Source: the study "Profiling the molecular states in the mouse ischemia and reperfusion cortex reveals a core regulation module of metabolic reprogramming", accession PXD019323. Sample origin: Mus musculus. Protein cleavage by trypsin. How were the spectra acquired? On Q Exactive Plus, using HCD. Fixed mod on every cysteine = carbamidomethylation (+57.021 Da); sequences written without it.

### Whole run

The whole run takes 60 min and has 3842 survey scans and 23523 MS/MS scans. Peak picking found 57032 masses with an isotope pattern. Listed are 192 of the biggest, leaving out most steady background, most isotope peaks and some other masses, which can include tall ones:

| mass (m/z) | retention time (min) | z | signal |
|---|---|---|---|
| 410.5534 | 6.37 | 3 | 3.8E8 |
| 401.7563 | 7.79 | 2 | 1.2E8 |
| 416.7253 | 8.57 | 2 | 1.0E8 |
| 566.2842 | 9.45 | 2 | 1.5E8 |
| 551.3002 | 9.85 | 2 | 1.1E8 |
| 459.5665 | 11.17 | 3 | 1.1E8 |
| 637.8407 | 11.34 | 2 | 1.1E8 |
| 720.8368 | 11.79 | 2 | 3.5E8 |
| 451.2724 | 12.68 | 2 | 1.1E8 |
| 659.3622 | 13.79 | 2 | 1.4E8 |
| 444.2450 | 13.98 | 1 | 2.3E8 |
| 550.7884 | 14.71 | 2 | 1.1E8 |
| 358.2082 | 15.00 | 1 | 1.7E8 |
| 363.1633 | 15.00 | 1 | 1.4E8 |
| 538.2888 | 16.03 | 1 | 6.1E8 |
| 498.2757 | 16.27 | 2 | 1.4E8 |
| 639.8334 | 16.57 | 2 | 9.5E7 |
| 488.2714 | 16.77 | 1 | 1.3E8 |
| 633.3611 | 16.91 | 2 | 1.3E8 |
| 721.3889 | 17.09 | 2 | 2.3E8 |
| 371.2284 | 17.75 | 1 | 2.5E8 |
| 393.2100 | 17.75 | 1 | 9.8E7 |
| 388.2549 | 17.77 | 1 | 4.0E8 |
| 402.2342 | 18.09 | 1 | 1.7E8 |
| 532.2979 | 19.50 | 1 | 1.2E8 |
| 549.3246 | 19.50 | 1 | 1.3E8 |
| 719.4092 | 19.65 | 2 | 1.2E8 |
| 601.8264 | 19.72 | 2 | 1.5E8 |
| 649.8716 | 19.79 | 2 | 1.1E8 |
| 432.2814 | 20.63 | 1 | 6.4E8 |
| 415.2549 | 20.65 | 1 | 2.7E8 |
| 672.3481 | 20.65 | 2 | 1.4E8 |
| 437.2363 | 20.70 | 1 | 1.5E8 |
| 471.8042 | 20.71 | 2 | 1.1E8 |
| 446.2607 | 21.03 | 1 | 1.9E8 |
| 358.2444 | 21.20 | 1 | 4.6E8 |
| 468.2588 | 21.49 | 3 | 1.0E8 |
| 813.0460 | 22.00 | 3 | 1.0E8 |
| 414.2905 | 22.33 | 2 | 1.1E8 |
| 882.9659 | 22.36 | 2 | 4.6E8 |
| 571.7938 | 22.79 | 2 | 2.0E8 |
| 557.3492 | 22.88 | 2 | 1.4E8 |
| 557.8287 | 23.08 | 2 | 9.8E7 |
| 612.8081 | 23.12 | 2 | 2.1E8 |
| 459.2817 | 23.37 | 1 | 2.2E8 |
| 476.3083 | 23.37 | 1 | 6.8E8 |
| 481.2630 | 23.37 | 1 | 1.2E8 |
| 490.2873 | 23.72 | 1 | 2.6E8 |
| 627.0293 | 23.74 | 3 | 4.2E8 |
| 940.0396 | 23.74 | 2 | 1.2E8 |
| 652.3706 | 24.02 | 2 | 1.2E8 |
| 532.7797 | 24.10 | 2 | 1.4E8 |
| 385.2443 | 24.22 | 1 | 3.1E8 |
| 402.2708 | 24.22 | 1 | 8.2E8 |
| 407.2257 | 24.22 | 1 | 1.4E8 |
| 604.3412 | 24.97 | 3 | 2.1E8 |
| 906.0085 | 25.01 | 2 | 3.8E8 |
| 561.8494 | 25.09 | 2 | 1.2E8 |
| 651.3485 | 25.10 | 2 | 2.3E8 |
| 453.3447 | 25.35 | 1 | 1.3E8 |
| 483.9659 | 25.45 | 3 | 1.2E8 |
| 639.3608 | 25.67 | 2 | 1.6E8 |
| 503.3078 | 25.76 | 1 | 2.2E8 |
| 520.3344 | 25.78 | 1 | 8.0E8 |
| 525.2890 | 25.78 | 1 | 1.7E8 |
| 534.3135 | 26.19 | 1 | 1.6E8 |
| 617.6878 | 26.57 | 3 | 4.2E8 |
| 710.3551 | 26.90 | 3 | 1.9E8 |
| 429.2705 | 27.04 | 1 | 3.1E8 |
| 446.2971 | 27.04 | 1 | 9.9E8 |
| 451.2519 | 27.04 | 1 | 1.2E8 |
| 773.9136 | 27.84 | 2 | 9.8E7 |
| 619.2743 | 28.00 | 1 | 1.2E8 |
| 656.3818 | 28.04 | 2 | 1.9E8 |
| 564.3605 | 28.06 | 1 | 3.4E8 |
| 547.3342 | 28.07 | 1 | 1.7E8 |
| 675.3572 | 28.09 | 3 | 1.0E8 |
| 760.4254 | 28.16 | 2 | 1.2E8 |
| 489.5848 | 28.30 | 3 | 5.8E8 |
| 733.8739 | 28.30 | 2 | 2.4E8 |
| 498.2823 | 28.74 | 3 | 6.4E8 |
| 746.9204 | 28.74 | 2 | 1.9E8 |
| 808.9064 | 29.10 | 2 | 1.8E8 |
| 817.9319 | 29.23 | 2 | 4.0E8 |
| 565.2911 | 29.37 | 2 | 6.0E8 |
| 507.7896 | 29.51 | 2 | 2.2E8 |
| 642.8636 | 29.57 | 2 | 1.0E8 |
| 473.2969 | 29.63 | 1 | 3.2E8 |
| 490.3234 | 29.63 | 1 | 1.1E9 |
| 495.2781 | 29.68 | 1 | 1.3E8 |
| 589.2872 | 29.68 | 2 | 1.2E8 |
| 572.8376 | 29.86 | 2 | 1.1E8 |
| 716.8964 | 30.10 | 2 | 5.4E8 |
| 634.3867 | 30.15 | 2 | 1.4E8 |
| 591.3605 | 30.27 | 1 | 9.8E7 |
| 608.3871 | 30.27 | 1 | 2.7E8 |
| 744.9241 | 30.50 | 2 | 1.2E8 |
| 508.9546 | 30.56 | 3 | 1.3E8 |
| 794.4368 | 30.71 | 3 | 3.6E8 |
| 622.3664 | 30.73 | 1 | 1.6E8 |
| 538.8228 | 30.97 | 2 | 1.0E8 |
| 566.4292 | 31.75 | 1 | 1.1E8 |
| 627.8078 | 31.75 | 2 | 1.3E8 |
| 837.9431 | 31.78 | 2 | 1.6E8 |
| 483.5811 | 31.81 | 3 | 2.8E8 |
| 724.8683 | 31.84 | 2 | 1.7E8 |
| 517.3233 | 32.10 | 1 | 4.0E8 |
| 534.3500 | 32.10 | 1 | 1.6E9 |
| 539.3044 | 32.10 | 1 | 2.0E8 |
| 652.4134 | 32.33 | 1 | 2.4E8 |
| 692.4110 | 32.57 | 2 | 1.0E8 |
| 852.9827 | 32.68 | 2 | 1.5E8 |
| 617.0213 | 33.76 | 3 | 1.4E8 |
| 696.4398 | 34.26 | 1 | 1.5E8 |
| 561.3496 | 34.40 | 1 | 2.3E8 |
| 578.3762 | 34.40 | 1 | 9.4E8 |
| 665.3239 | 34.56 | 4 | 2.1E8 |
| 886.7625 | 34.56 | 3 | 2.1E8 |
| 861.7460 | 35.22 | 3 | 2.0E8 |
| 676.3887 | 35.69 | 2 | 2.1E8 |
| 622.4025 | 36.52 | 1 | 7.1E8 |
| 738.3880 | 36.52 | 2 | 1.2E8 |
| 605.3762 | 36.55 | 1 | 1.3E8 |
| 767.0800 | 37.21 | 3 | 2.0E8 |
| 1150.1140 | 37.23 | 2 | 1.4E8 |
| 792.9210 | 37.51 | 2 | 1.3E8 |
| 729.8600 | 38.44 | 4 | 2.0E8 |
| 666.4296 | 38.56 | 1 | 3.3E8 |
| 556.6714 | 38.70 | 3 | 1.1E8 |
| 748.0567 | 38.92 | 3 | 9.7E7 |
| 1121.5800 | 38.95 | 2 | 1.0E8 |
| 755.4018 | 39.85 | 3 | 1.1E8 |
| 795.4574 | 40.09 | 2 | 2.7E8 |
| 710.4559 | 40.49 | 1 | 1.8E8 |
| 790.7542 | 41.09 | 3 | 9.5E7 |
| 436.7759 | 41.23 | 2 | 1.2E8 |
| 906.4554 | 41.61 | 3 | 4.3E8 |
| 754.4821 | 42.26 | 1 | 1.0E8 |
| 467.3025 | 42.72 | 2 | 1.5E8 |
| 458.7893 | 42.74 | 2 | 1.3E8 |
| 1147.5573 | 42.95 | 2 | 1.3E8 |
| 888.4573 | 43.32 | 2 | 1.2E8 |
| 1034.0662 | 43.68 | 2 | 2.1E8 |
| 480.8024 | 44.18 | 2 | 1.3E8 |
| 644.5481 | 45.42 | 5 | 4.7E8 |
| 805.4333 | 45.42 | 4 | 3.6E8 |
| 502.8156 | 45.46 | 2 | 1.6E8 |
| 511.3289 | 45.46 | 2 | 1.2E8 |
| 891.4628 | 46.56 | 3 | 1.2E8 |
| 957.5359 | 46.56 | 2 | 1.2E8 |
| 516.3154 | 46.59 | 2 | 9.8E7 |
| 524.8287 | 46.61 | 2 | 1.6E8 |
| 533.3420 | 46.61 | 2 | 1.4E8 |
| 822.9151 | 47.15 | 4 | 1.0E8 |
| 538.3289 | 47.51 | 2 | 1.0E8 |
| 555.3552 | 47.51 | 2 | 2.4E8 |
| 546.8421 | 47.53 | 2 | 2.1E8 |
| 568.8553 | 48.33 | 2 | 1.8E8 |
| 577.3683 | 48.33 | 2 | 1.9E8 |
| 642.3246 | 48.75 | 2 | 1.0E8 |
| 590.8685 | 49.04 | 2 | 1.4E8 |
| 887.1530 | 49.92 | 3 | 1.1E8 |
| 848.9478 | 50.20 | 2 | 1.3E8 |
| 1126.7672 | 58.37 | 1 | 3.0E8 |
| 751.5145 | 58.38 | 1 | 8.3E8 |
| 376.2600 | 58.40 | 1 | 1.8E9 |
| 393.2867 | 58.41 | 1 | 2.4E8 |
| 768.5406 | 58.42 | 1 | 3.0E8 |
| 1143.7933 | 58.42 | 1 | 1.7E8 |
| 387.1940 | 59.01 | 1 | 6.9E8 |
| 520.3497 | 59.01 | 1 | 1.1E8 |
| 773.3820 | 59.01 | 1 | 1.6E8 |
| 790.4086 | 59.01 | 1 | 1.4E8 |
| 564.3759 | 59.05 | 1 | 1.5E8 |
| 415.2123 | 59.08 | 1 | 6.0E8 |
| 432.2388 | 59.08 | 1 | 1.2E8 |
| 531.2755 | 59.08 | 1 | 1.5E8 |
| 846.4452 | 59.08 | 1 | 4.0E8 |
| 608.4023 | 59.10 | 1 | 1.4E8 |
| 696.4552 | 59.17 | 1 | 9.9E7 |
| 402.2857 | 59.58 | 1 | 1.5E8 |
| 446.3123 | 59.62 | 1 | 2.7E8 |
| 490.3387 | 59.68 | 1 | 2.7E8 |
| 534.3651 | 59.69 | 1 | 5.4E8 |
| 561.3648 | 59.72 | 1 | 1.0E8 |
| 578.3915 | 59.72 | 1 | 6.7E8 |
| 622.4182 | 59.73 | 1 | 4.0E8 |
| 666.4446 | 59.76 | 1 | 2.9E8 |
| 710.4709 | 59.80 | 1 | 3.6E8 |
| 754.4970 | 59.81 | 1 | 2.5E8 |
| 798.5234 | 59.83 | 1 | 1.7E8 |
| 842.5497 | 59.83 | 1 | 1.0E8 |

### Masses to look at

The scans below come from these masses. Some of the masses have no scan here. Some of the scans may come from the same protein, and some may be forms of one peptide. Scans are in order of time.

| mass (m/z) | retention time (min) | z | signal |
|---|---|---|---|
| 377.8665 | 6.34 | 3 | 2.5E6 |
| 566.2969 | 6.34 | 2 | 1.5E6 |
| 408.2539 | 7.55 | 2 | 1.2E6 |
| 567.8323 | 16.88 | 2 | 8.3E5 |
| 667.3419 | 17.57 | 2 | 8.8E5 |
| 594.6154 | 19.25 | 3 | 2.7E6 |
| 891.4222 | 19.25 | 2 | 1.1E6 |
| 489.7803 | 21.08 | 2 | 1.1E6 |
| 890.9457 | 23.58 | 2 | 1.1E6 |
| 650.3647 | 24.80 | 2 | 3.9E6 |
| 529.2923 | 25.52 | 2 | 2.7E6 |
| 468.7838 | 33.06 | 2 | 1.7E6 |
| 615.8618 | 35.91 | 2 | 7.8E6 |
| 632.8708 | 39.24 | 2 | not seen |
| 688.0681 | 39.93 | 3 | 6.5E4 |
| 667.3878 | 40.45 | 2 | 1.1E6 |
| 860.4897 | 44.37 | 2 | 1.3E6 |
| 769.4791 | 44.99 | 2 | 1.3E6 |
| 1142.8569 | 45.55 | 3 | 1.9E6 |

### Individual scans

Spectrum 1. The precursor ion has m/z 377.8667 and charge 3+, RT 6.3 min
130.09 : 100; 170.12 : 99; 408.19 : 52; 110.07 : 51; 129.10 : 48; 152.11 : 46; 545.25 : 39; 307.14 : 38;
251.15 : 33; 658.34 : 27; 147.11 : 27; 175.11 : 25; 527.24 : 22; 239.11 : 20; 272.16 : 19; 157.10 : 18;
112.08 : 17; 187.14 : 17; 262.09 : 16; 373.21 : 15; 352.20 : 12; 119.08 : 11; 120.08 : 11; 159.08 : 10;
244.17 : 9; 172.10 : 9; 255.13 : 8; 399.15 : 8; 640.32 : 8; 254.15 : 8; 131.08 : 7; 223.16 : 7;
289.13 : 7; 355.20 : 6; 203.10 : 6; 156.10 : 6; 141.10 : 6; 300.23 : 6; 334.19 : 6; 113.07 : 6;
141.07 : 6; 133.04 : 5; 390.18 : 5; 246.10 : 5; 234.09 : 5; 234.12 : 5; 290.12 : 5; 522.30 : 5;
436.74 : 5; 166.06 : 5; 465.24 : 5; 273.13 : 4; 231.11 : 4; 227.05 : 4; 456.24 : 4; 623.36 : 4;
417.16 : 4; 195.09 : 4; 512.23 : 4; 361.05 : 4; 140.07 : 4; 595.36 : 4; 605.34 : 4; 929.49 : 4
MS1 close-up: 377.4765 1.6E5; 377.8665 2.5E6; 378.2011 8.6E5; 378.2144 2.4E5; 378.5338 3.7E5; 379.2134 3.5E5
Peak labels: 110.07 = imm H | 129.10 = y1-H2O | 130.09 = y1-NH3 | 131.08 = int TG-CO | 133.04 = imm C(cam) | 141.07 = int TG-H2O | 147.11 = y1 | 159.08 = int TG | 175.11 = a2 | 203.10 = b2 | 223.16 = int LH-CO | 234.09 = int TC-CO | 239.11 = int HT | 244.17 = int GK(hib)-CO | 251.15 = int LH | 262.09 = int TC | 272.16 = int GK(hib) | 273.13 = y4++ | 289.13 = y2-H2O | 290.12 = y2-NH3 | 307.14 = y2 | 334.19 = int LHT-H2O | 352.20 = int LHT | 355.20 = int TGK(hib)-H2O | 373.21 = int TGK(hib) | 390.18 = y3-H2O | 399.15 = int HTC | 408.19 = y3 | 436.74 = y6++ | 456.24 = b4-H2O | 512.23 = int LHTC | 522.30 = int GK(hib)LH | 527.24 = y4-H2O | 545.25 = y4 | 640.32 = y5-H2O | 658.34 = y5 | 929.49 = y7
Candidate: TTGK(hib)LHTCK
Est. probability: 0.90
From: CaM kinase-like vesicle-associated protein (Camkv, Q3UHL1)

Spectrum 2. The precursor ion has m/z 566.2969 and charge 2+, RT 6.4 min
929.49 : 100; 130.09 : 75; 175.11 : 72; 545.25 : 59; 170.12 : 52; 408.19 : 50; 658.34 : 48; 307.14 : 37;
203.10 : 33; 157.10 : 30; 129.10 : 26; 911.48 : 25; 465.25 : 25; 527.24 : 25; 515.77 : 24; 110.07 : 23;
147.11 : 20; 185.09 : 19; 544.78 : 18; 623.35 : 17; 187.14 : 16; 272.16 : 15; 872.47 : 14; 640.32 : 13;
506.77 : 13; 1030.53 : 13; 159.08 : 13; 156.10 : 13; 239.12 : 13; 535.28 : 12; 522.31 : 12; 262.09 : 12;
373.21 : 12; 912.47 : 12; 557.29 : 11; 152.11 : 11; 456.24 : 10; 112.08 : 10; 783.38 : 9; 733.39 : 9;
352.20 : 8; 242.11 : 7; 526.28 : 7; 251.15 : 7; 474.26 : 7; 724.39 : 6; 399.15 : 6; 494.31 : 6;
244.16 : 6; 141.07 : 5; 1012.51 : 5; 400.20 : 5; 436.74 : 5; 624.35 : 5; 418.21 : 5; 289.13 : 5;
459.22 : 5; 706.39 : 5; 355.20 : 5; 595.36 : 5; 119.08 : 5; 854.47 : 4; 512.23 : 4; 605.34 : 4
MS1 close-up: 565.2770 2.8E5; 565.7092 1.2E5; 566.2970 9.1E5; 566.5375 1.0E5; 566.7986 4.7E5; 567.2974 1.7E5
The same neutral mass as scan 1, in a different charge state and at about the same time. Recurring here: scan 1's b2, y1, y2, y3, y4, y5, y6++ and y7.
Peak labels: 110.07 = imm H | 129.10 = y1-H2O | 130.09 = y1-NH3 | 141.07 = int TG-H2O | 147.11 = y1 | 159.08 = int TG | 175.11 = a2 | 185.09 = b2-H2O | 203.10 = b2 | 239.12 = int HT | 242.11 = b3-H2O | 244.16 = int GK(hib)-CO | 251.15 = int LH | 262.09 = int TC | 272.16 = int GK(hib) | 289.13 = y2-H2O | 307.14 = y2 | 352.20 = int LHT | 355.20 = int TGK(hib)-H2O | 373.21 = int TGK(hib) | 399.15 = int HTC | 408.19 = y3 | 436.74 = y6++ | 456.24 = b4-H2O | 465.25 = y7++ | 474.26 = b4 | 506.77 = y8-H2O++ | 512.23 = int LHTC | 515.77 = y8++ | 522.31 = int GK(hib)LH | 527.24 = y4-H2O | 545.25 = y4 | 557.29 = precursor-H2O++ | 640.32 = y5-H2O | 658.34 = y5 | 706.39 = b6-H2O | 724.39 = b6 | 872.47 = y6 | 911.48 = y7-H2O | 912.47 = y7-NH3 | 929.49 = y7 | 1030.53 = y8
Candidate: TTGK(hib)LHTCK
Est. probability: 0.90
From: CaM kinase-like vesicle-associated protein (Camkv, Q3UHL1)

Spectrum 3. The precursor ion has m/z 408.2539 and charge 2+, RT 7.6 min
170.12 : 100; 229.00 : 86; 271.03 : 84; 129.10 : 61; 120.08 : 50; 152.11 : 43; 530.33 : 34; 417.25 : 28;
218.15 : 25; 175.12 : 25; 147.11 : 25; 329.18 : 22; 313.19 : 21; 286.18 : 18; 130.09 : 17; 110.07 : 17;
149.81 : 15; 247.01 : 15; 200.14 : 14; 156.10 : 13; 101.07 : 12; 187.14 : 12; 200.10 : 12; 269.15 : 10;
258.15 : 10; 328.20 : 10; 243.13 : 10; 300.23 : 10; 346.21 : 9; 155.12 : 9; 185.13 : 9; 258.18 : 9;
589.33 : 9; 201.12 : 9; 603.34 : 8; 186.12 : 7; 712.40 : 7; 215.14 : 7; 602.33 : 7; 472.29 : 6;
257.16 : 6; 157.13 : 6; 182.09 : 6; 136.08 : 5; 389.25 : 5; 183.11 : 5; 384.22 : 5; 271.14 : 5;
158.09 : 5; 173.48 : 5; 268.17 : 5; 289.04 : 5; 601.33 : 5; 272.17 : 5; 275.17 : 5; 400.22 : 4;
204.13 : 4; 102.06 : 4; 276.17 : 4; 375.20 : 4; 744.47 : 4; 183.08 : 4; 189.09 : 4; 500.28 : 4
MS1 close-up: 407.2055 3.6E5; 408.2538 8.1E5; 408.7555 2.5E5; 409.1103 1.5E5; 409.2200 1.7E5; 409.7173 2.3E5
Peak labels: 101.07 = imm Q | 129.10 = y1-H2O | 130.09 = y1-NH3 | 147.11 = y1 | 200.14 = y2-H2O | 201.12 = y2-NH3 | 218.15 = y2 | 258.18 = a2 | 268.17 = b2-H2O | 269.15 = b2-NH3 | 271.14 = int AQA | 286.18 = b2 | 313.19 = int LAQ | 328.20 = y3-H2O | 329.18 = y3-NH3 | 346.21 = y3 | 384.22 = int LAQA | 400.22 = y4-NH3 | 417.25 = y4 | 530.33 = y5 | 744.47 = y6
Candidate: AK(hib)LAQAK
Est. probability: 0.90
From: Isocitrate dehydrogenase [NADP] cytoplasmic (Idh1, O88844)

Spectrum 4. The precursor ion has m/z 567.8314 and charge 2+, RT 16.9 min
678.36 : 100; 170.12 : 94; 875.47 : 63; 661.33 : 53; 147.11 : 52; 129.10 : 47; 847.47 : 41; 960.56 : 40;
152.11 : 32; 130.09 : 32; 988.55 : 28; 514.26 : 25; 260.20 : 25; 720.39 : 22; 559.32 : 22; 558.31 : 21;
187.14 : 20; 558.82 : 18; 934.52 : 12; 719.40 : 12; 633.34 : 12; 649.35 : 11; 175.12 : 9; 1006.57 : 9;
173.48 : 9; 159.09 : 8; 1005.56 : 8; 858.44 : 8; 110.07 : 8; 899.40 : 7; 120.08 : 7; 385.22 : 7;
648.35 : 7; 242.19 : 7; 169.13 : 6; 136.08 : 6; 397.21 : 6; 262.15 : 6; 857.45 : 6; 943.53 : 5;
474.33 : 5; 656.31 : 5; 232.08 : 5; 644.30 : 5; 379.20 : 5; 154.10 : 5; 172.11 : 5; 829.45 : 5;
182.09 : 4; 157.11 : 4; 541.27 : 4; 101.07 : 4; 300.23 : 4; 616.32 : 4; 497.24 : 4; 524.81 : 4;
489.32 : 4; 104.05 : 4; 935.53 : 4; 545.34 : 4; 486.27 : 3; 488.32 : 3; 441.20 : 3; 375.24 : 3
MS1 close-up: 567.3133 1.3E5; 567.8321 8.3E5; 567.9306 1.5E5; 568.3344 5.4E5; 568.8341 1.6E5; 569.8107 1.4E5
Peak labels: 120.08 = imm F | 129.10 = y1-H2O | 130.09 = y1-NH3 | 147.11 = y1 | 242.19 = y2-H2O | 260.20 = y2 | 385.22 = b3 | 474.33 = y3 | 497.24 = b4-NH3 | 514.26 = b4 | 558.82 = precursor-H2O++ | 559.32 = precursor-NH3++ | 633.34 = a5 | 644.30 = b5-NH3 | 661.33 = b5 | 847.47 = a6 | 857.45 = b6-H2O | 858.44 = b6-NH3 | 875.47 = b6 | 960.56 = a7 | 988.55 = b7
Candidate: RVEEFK(hib)LK
Est. probability: 0.90
From: Isocitrate dehydrogenase [NADP] cytoplasmic (Idh1, O88844) (or a close relative)

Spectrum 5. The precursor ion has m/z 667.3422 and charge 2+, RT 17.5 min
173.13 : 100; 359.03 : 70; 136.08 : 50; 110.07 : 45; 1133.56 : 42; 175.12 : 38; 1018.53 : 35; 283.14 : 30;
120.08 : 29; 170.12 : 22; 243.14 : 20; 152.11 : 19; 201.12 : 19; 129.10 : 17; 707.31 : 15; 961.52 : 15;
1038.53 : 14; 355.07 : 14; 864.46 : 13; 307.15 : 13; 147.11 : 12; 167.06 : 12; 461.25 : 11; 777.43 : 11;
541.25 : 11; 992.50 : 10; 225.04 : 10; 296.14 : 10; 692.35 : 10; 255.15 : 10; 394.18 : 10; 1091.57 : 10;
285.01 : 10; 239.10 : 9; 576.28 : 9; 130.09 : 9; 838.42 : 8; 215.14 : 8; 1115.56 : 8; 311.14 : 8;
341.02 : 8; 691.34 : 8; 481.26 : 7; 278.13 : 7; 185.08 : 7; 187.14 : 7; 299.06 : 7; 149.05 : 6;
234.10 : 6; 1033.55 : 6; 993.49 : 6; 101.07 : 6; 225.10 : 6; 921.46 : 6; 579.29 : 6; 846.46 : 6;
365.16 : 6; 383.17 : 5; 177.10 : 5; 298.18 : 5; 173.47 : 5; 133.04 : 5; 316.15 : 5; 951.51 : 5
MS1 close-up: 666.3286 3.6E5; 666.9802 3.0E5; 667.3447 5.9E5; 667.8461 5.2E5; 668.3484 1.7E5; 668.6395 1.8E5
Peak labels: 101.07 = imm Q | 175.12 = y1 | 215.14 = a2 | 243.14 = b2 | 461.25 = y4 | 576.28 = y5 | 707.31 = y6 | 921.46 = y7 | 992.50 = y8 | 1091.57 = y9
Candidate: IEVAK(hib)MDGTQR
Est. probability: 0.40
Alternatives: something else (confidence 0.60)
From: Nidogen-1 (Nid1, P10493), if the peptide is right

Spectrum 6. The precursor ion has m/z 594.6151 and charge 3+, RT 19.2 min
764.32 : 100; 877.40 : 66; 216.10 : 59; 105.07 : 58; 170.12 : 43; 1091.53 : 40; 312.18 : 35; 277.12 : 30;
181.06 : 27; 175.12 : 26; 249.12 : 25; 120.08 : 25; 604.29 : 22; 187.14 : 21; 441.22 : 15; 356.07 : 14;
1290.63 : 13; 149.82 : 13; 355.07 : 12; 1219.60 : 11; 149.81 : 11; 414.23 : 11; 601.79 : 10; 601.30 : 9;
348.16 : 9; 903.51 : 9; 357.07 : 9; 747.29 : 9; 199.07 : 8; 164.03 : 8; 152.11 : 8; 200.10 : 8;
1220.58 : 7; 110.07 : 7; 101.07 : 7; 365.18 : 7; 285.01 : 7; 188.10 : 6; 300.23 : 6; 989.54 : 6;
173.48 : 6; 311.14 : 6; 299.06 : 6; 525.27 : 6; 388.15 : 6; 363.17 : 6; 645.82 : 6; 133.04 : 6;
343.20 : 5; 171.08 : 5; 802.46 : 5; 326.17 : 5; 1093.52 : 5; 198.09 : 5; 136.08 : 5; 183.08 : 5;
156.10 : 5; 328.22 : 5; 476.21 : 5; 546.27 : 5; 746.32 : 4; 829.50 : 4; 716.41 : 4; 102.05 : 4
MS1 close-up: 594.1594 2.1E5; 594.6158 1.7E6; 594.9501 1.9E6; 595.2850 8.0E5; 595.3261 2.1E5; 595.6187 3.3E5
Peak labels: 101.07 = imm Q | 102.05 = imm E | 110.07 = imm H | 120.08 = imm F | 133.04 = imm C(cam) | 136.08 = imm Y | 175.12 = y1 | 188.10 = a2 | 198.09 = b2-H2O | 199.07 = b2-NH3 | 200.10 = int AQ | 216.10 = b2 | 249.12 = int FE-CO | 277.12 = int FE | 300.23 = int K(hib)I-CO | 312.18 = y2 | 328.22 = int K(hib)I | 343.20 = int QK(hib) | 348.16 = int FEA | 363.17 = b3 | 414.23 = int AQK(hib) | 441.22 = y3 | 476.21 = int QFEA | 546.27 = y7++ | 601.30 = y8-H2O++ | 601.79 = y8-NH3++ | 604.29 = y4 | 645.82 = y9++ | 747.29 = y5-NH3 | 764.32 = y5 | 877.40 = y6 | 1091.53 = y7 | 1219.60 = y8 | 1290.63 = y9
Candidate: SQFEAQK(hib)ICYEHR
Est. probability: 0.90
From: Isocitrate dehydrogenase [NADP] cytoplasmic (Idh1, O88844)

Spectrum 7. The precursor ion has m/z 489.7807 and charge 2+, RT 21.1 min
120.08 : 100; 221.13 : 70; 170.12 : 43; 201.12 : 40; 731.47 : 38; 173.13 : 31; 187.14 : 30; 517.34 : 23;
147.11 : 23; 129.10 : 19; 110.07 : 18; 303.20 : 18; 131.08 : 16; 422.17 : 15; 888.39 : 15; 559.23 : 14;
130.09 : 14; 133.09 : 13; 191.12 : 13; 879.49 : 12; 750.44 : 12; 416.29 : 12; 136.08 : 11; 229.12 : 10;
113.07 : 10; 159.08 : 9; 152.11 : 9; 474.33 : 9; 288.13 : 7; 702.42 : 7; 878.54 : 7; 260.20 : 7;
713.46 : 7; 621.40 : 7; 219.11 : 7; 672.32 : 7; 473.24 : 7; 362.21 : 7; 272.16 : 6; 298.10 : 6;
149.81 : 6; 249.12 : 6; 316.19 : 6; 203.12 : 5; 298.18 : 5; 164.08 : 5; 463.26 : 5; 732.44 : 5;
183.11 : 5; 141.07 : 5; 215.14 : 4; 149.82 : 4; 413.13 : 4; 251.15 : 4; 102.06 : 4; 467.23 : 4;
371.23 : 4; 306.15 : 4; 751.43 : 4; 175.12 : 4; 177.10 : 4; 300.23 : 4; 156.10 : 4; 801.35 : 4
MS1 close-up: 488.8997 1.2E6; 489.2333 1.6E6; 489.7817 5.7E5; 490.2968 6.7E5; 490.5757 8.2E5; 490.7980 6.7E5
Against scan 4, this peptide measures about 156.10 Da lighter. Shared peaks include that scan's y1, y2 and y3. Moved by the same mass: scan 4's b3 to 229.12 (b2 here).
Peak labels: 102.06 = imm E | 120.08 = imm F | 129.10 = y1-H2O | 130.09 = y1-NH3 | 147.11 = y1 | 201.12 = a2 | 229.12 = b2 | 260.20 = y2 | 474.33 = y3 | 621.40 = y4 | 750.44 = y5 | 879.49 = y6
Candidate: VEEFK(hib)LK
Est. probability: 0.75
Alternatives: something else (confidence 0.25)
From: Isocitrate dehydrogenase [NADP] cytoplasmic (Idh1, O88844) (or a close relative), if the peptide is right

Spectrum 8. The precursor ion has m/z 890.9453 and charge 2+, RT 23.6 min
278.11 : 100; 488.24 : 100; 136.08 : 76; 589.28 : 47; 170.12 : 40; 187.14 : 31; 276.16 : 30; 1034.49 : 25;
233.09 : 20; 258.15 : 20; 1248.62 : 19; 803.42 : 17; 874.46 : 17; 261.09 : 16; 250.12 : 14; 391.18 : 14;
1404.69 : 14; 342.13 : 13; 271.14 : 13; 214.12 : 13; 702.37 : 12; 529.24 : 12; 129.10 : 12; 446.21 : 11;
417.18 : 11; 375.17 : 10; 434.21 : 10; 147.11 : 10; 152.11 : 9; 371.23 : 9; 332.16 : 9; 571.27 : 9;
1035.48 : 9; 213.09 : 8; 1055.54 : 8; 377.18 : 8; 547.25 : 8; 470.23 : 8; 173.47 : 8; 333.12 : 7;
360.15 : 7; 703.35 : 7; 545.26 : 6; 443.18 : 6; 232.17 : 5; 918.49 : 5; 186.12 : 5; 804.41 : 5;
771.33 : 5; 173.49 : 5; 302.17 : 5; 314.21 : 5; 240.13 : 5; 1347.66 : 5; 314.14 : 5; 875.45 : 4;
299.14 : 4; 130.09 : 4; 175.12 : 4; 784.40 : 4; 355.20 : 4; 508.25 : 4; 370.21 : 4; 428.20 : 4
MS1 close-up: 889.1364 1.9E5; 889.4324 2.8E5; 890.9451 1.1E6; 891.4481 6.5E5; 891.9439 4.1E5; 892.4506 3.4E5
Peak labels: 129.10 = y1-H2O | 130.09 = y1-NH3 | 136.08 = imm Y | 147.11 = y1 | 186.12 = int NV-CO | 213.09 = int PD | 214.12 = int NV | 250.12 = a2 | 258.15 = y2-H2O | 261.09 = b2-NH3 | 271.14 = int NVG | 276.16 = y2 | 278.11 = b2 | 314.14 = int TPD | 314.21 = int VK(hib) | 333.12 = int CAT | 342.13 = int PDE | 360.15 = b3-NH3 | 370.21 = int NVGV | 371.23 = int GVK(hib) | 375.17 = int K(hib)C | 377.18 = b3 | 391.18 = y3 | 417.18 = b4-NH3 | 434.21 = b4 | 443.18 = int TPDE | 446.21 = int K(hib)CA | 470.23 = y4-H2O | 488.24 = y4 | 547.25 = int K(hib)CAT | 571.27 = y5-H2O | 589.28 = y5 | 702.37 = y6 | 803.42 = y7 | 874.46 = y8 | 1034.49 = y9 | 1248.62 = y10 | 1404.69 = y12
Candidate: YNVGVK(hib)CATITPDEK
Est. probability: 0.90
From: Isocitrate dehydrogenase [NADP] cytoplasmic (Idh1, O88844)

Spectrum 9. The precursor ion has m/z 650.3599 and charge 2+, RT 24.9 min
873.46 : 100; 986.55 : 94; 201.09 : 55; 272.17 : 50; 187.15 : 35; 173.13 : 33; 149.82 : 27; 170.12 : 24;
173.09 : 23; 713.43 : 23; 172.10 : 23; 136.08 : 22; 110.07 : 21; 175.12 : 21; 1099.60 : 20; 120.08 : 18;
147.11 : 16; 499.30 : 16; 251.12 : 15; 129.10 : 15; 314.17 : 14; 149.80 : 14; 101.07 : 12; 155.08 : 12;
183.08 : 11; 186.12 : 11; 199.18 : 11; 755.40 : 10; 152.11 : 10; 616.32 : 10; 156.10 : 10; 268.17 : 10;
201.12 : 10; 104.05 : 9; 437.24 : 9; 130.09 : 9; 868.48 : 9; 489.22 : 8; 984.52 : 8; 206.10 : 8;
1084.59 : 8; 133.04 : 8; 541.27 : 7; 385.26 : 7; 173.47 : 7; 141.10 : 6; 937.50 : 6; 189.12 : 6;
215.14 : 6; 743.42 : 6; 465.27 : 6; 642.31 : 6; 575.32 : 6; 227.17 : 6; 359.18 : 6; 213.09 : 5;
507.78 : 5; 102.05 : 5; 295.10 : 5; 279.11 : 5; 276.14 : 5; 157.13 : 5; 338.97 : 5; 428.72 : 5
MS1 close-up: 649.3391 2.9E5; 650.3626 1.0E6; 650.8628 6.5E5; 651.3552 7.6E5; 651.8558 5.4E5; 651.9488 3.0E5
Peak labels: 102.05 = a1 | 133.04 = imm C(cam) | 173.09 = a2 | 175.12 = y1 | 183.08 = b2-H2O | 199.18 = int II-CO | 201.09 = b2 | 227.17 = int II | 272.17 = y2 | 314.17 = b3 | 385.26 = y3 | 428.72 = y6-NH3++ | 437.24 = y6++ | 499.30 = y4 | 713.43 = y5 | 873.46 = y6 | 986.55 = y7
Candidate: EAIICK(hib)NIPR
Est. probability: 0.90
From: Isocitrate dehydrogenase [NADP] cytoplasmic (Idh1, O88844)

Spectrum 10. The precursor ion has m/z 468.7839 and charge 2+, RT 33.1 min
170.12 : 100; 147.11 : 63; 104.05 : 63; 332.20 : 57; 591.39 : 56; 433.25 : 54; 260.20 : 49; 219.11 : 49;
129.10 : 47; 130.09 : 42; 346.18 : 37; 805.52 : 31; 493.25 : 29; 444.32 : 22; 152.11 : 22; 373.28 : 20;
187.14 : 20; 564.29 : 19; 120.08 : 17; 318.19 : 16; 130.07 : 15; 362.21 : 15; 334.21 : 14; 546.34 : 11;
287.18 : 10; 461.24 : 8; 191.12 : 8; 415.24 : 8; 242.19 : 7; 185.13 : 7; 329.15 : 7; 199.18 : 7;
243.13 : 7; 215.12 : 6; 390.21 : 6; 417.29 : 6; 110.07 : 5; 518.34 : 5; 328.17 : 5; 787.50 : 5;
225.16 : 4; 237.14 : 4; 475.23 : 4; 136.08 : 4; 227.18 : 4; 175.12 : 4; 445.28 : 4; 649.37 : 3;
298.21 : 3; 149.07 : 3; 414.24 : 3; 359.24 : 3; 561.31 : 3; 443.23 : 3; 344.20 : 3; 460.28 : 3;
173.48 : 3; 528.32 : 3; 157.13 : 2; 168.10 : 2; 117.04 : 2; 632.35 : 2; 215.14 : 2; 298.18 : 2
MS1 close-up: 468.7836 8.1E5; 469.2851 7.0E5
Peak labels: 104.05 = imm M | 120.08 = imm F | 129.10 = y1-H2O | 130.09 = y1-NH3 | 147.11 = y1 | 157.13 = int AL-CO | 185.13 = int AL | 191.12 = int FA-CO | 199.18 = int LL-CO | 219.11 = int FA | 227.18 = int LL | 242.19 = y2-H2O | 260.20 = y2 | 298.21 = int ALL | 318.19 = a2 | 328.17 = b2-H2O | 329.15 = b2-NH3 | 332.20 = int FAL | 334.21 = int K(hib)F-CO | 346.18 = b2 | 362.21 = int K(hib)F | 373.28 = y3 | 433.25 = int K(hib)FA | 444.32 = y4 | 445.28 = int FALL | 475.23 = b3-H2O | 493.25 = b3 | 564.29 = b4 | 591.39 = y5 | 805.52 = y6
Candidate: MK(hib)FALLK
Est. probability: 0.90
From: Protein disulfide-isomerase A6 (Pdia6, Q922R8)

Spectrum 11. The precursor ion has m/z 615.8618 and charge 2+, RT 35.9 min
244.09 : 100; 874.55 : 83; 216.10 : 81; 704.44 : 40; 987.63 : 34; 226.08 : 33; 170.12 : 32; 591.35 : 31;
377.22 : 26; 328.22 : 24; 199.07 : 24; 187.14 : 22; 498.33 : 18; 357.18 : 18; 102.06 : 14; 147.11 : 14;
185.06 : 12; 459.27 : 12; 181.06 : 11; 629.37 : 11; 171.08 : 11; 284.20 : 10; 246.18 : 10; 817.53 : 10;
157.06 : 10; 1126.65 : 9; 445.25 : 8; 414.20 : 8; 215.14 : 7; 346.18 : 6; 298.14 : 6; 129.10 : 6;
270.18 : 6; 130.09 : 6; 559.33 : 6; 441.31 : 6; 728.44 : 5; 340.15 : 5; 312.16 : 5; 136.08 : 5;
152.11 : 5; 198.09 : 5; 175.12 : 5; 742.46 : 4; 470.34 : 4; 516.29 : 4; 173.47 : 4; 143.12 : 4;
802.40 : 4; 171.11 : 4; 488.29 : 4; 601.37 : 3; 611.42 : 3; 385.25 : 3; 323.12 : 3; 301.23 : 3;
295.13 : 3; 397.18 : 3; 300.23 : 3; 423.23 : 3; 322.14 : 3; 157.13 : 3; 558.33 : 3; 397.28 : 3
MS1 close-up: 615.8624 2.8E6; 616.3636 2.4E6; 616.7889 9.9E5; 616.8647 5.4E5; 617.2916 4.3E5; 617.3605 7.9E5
Peak labels: 102.06 = imm E | 129.10 = y1-H2O | 130.09 = y1-NH3 | 143.12 = int IG-CO | 147.11 = y1 | 171.11 = int IG | 216.10 = a2 | 226.08 = b2-H2O | 244.09 = b2 | 246.18 = y2 | 284.20 = int IGI | 300.23 = int LK(hib)-CO | 328.22 = int LK(hib) | 340.15 = b3-NH3 | 346.18 = int K(hib)M | 357.18 = b3 | 377.22 = y3 | 397.18 = b4-NH3 | 397.28 = int IGIL | 414.20 = b4 | 441.31 = int ILK(hib) | 445.25 = int K(hib)MV | 459.27 = int LK(hib)M | 498.33 = int GILK(hib) | 558.33 = int LK(hib)MV | 591.35 = y4 | 704.44 = y5 | 817.53 = y6 | 874.55 = y7 | 987.63 = y8
Candidate: NEIGILK(hib)MVK
Est. probability: 0.90
From: CaM kinase-like vesicle-associated protein (Camkv, Q3UHL1)

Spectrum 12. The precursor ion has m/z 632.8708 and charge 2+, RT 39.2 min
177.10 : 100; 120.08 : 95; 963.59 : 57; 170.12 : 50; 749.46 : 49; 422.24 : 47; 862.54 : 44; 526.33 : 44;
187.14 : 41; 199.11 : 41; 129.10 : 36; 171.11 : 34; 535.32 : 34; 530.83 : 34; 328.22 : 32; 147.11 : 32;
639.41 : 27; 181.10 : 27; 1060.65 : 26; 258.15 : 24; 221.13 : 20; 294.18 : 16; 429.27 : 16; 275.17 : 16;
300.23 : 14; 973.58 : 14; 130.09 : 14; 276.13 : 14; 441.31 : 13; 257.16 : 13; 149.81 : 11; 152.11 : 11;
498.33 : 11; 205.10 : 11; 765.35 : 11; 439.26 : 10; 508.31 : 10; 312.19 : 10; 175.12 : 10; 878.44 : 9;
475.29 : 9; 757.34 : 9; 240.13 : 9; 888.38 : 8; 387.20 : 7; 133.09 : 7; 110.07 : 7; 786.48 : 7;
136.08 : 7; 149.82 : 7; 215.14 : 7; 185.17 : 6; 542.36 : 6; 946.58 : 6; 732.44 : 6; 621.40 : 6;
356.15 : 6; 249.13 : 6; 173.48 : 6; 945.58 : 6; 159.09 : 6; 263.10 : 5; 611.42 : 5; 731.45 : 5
Peak labels: 120.08 = imm F | 129.10 = y1-H2O | 130.09 = y1-NH3 | 147.11 = y1 | 171.11 = int PT-CO | 177.10 = a2 | 181.10 = int PT-H2O | 187.14 = int TI-CO | 199.11 = int PT | 205.10 = b2 | 215.14 = int TI | 257.16 = y2-H2O | 258.15 = y2-NH3 | 275.17 = y2 | 276.13 = int FQ | 294.18 = int PTI-H2O | 300.23 = int IK(hib)-CO | 312.19 = int PTI | 328.22 = int IK(hib) | 422.24 = y3 | 429.27 = int TIK(hib) | 441.31 = int IK(hib)I | 475.29 = int K(hib)IF | 526.33 = int PTIK(hib) | 530.83 = y8++ | 535.32 = y4 | 542.36 = int TIK(hib)I | 639.41 = int PTIK(hib)I | 732.44 = y5-NH3 | 749.46 = y5 | 862.54 = y6 | 945.58 = y7-H2O | 946.58 = y7-H2O 13C | 963.59 = y7 | 1060.65 = y8
Candidate: GFPTIK(hib)IFQK
Est. probability: 0.90
From: Protein disulfide-isomerase A6 (Pdia6, Q922R8)

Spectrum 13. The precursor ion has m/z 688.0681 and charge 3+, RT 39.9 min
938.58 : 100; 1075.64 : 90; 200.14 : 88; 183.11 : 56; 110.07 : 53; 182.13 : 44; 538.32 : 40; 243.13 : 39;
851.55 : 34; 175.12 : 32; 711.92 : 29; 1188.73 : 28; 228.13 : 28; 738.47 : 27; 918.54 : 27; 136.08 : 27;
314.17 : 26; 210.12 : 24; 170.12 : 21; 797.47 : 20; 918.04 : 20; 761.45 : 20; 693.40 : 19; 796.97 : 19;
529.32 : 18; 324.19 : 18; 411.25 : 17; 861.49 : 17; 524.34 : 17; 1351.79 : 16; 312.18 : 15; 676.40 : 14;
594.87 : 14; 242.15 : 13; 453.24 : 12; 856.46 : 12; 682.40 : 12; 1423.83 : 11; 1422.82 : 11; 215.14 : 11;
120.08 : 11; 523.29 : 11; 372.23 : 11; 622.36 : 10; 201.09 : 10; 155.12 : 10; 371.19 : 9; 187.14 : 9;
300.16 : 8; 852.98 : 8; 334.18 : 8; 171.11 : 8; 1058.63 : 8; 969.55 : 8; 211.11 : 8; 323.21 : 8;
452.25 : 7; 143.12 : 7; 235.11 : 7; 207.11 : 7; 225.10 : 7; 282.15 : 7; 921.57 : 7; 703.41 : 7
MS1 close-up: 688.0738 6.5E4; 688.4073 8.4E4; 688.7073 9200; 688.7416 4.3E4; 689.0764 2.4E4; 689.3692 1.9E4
Peak labels: 110.07 = imm H | 136.08 = imm Y | 143.12 = int AV-CO | 171.11 = int AV | 175.12 = y1 | 200.14 = a2 | 201.09 = int EA | 207.11 = int AY-CO | 210.12 = b2-H2O | 211.11 = b2-NH3 | 215.14 = int LE-CO | 225.10 = int HS | 228.13 = b2 | 235.11 = int AY | 242.15 = int AVA | 243.13 = int LE | 282.15 = int EAV-H2O | 300.16 = int EAV | 312.18 = y2 | 314.17 = int LEA | 323.21 = b3-H2O | 324.19 = b3-NH3 | 334.18 = int VAY | 371.19 = int EAVA | 411.25 = y3 | 452.25 = b4-H2O | 453.24 = b4-NH3 | 523.29 = b5-H2O | 529.32 = y8-H2O++ | 538.32 = y8++ | 594.87 = y9++ | 622.36 = b6-H2O | 676.40 = y10++ | 693.40 = b7-H2O | 703.41 = y11-NH3++ | 711.92 = y11++ | 738.47 = y5 | 761.45 = y12++ | 796.97 = y13++ | 797.47 = y13++ 13C | 851.55 = y6 | 852.98 = y14-NH3++ | 856.46 = b8-H2O | 861.49 = y14++ | 918.04 = y15++ | 918.54 = y15++ 13C | 938.58 = y7 | 969.55 = b9-H2O | 1075.64 = y8 | 1188.73 = y9 | 1351.79 = y10 | 1422.82 = y11 | 1423.83 = y11 13C
Candidate: QVLEAVAYLHSLK(hib)IVHR
Est. probability: 0.90
From: CaM kinase-like vesicle-associated protein (Camkv, Q3UHL1)

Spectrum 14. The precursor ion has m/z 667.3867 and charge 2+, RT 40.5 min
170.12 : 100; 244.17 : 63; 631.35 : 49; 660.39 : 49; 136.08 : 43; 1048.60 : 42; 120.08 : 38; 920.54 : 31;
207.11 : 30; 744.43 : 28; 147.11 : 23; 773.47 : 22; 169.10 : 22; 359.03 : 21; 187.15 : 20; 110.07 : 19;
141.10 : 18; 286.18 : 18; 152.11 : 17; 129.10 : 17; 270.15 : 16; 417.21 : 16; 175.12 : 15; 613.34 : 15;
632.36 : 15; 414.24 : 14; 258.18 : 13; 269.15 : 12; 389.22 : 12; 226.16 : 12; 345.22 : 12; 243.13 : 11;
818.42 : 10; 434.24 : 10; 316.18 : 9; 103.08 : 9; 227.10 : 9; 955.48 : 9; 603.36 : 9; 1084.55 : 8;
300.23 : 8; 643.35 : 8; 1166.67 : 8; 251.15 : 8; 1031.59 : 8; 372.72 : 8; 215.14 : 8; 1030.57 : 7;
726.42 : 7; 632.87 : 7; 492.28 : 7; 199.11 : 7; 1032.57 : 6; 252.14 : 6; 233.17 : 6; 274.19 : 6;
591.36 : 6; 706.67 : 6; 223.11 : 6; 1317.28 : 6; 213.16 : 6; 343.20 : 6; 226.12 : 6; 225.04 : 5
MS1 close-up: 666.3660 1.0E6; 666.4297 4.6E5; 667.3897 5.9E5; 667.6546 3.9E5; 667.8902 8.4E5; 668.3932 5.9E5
Peak labels: 120.08 = imm F | 175.12 = y1 | 258.18 = a2 | 269.15 = b2-NH3 | 286.18 = b2 | 389.22 = int QFL | 414.24 = b3 | 603.36 = int K(hib)QFL | 660.39 = y5 | 773.47 = y6 | 920.54 = y7 | 1031.59 = b8 | 1048.60 = y8
Candidate: AK(hib)QFLPFLQR
Est. probability: 0.90
From: Staphylococcal nuclease domain-containing protein 1 (Snd1, Q78PY7)

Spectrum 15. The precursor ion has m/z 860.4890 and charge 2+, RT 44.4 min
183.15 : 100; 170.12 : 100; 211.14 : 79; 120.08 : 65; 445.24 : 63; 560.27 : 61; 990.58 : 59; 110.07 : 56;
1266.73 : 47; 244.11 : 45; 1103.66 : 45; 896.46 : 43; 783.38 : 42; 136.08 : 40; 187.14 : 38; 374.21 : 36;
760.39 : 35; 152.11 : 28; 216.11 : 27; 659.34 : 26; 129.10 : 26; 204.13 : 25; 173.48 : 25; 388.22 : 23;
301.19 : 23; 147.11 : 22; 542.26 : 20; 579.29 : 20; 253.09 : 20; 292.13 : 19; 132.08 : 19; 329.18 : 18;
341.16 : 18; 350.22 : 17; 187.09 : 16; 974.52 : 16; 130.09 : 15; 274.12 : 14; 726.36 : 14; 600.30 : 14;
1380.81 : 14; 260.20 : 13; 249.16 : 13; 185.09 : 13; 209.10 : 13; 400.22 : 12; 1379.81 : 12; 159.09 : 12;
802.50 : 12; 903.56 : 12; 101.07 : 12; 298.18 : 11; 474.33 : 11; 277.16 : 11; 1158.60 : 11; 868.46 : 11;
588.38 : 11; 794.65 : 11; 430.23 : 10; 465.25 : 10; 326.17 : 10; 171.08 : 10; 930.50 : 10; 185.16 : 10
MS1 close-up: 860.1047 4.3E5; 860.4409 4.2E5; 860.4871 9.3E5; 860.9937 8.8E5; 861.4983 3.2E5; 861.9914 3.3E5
Peak labels: 129.10 = y1-H2O | 130.09 = y1-NH3 | 136.08 = imm Y | 147.11 = y1 | 159.09 = imm W | 216.11 = a2 | 244.11 = b2 | 260.20 = y2 | 329.18 = int NTI | 341.16 = b3 | 374.21 = int PLY | 430.23 = int TK(hib)N | 474.33 = y4 | 588.38 = y5 | 802.50 = y6 | 903.56 = y7 | 990.58 = y8 | 1103.66 = y9 | 1266.73 = y10 | 1379.81 = y11
Candidate: GWPLYLSTK(hib)NTILK
Est. probability: 0.90
From: Isocitrate dehydrogenase [NADP] cytoplasmic (Idh1, O88844)

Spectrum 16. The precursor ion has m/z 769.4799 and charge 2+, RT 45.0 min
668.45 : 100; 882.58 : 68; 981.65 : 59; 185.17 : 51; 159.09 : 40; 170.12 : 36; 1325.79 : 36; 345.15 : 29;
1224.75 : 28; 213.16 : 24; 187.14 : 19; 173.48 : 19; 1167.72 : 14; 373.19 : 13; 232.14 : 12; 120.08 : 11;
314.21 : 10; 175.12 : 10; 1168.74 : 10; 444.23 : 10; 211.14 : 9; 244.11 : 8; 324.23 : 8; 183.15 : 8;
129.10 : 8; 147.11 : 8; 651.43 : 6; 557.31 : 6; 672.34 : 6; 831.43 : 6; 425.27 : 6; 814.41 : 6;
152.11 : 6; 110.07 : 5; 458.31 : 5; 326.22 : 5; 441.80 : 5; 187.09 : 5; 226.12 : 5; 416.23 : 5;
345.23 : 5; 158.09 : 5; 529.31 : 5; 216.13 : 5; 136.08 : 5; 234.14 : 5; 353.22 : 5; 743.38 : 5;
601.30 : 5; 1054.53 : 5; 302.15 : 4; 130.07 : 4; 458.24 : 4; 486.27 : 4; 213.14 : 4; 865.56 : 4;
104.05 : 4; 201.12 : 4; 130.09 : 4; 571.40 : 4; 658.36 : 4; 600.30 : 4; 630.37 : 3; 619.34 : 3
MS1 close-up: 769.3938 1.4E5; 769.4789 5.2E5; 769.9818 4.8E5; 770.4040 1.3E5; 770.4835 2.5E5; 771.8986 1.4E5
Peak labels: 158.09 = y1-NH3 | 159.09 = imm W | 175.12 = y1 | 183.15 = int PI-CO | 185.17 = a2 | 201.12 = int VT | 211.14 = int PI | 213.16 = b2 | 232.14 = y2 | 244.11 = int GW | 314.21 = b3 | 324.23 = int PII | 345.15 = int TGW | 345.23 = y3 | 353.22 = b4-H2O | 441.80 = y7++ | 444.23 = int VTGW | 458.31 = y4 | 529.31 = a5 | 557.31 = b5 | 571.40 = y5 | 651.43 = y6-NH3 | 668.45 = y6 | 865.56 = y7-NH3 | 882.58 = y7 | 981.65 = y8 | 1167.72 = y9 | 1224.75 = y10 | 1325.79 = y11
Candidate: LVTGWVK(hib)PIIIGR
Est. probability: 0.90
From: Isocitrate dehydrogenase [NADP] cytoplasmic (Idh1, O88844)

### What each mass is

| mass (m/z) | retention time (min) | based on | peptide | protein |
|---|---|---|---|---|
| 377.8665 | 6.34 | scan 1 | TTGK(hib)LHTCK | Camkv |
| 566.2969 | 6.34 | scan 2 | TTGK(hib)LHTCK | Camkv |
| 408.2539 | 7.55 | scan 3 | AK(hib)LAQAK | Idh1 |
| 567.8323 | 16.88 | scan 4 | RVEEFK(hib)LK | Idh1 (or a close relative) |
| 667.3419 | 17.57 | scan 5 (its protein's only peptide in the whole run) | IEVAK(hib)MDGTQR (only a guess) | Nid1, if the peptide is right (rests on one peptide) |
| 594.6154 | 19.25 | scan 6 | SQFEAQK(hib)ICYEHR | Idh1 |
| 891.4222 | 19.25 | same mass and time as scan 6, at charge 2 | SQFEAQK(hib)ICYEHR | Idh1 |
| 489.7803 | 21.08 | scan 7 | VEEFK(hib)LK (uncertain) | Idh1 (or a close relative), if the peptide is right |
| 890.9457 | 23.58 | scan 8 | YNVGVK(hib)CATITPDEK | Idh1 |
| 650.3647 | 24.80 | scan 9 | EAIICK(hib)NIPR | Idh1 |
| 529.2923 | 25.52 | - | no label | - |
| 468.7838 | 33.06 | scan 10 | MK(hib)FALLK | Pdia6 |
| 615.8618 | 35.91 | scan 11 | NEIGILK(hib)MVK | Camkv |
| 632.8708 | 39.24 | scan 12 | GFPTIK(hib)IFQK | Pdia6 |
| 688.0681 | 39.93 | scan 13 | QVLEAVAYLHSLK(hib)IVHR | Camkv |
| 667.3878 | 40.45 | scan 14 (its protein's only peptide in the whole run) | AK(hib)QFLPFLQR | Snd1 (rests on one peptide) |
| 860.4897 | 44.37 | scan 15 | GWPLYLSTK(hib)NTILK | Idh1 |
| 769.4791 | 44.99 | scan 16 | LVTGWVK(hib)PIIIGR | Idh1 |
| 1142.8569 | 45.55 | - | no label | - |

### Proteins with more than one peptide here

- Scans 1, 2, 11 and 13: 3 peptides of CaM kinase-like vesicle-associated protein (Camkv, Q3UHL1). These scans cover residues 45-53, 69-78 and 128-144 of its 512 residues.
- Scans 3, 4, 6, 8, 9, 15 and 16: 7 peptides of Isocitrate dehydrogenase [NADP] cytoplasmic (Idh1, O88844). These scans cover residues 67-89, 110-132, 204-217, 237-249 and 407-413 of its 414 residues. 1 of the peptides could also come from a close relative. Scan 7 may belong here too.
- Scans 10 and 12: 2 peptides of Protein disulfide-isomerase A6 (Pdia6, Q922R8). These scans cover residues 236-245 and 367-373 of its 440 residues.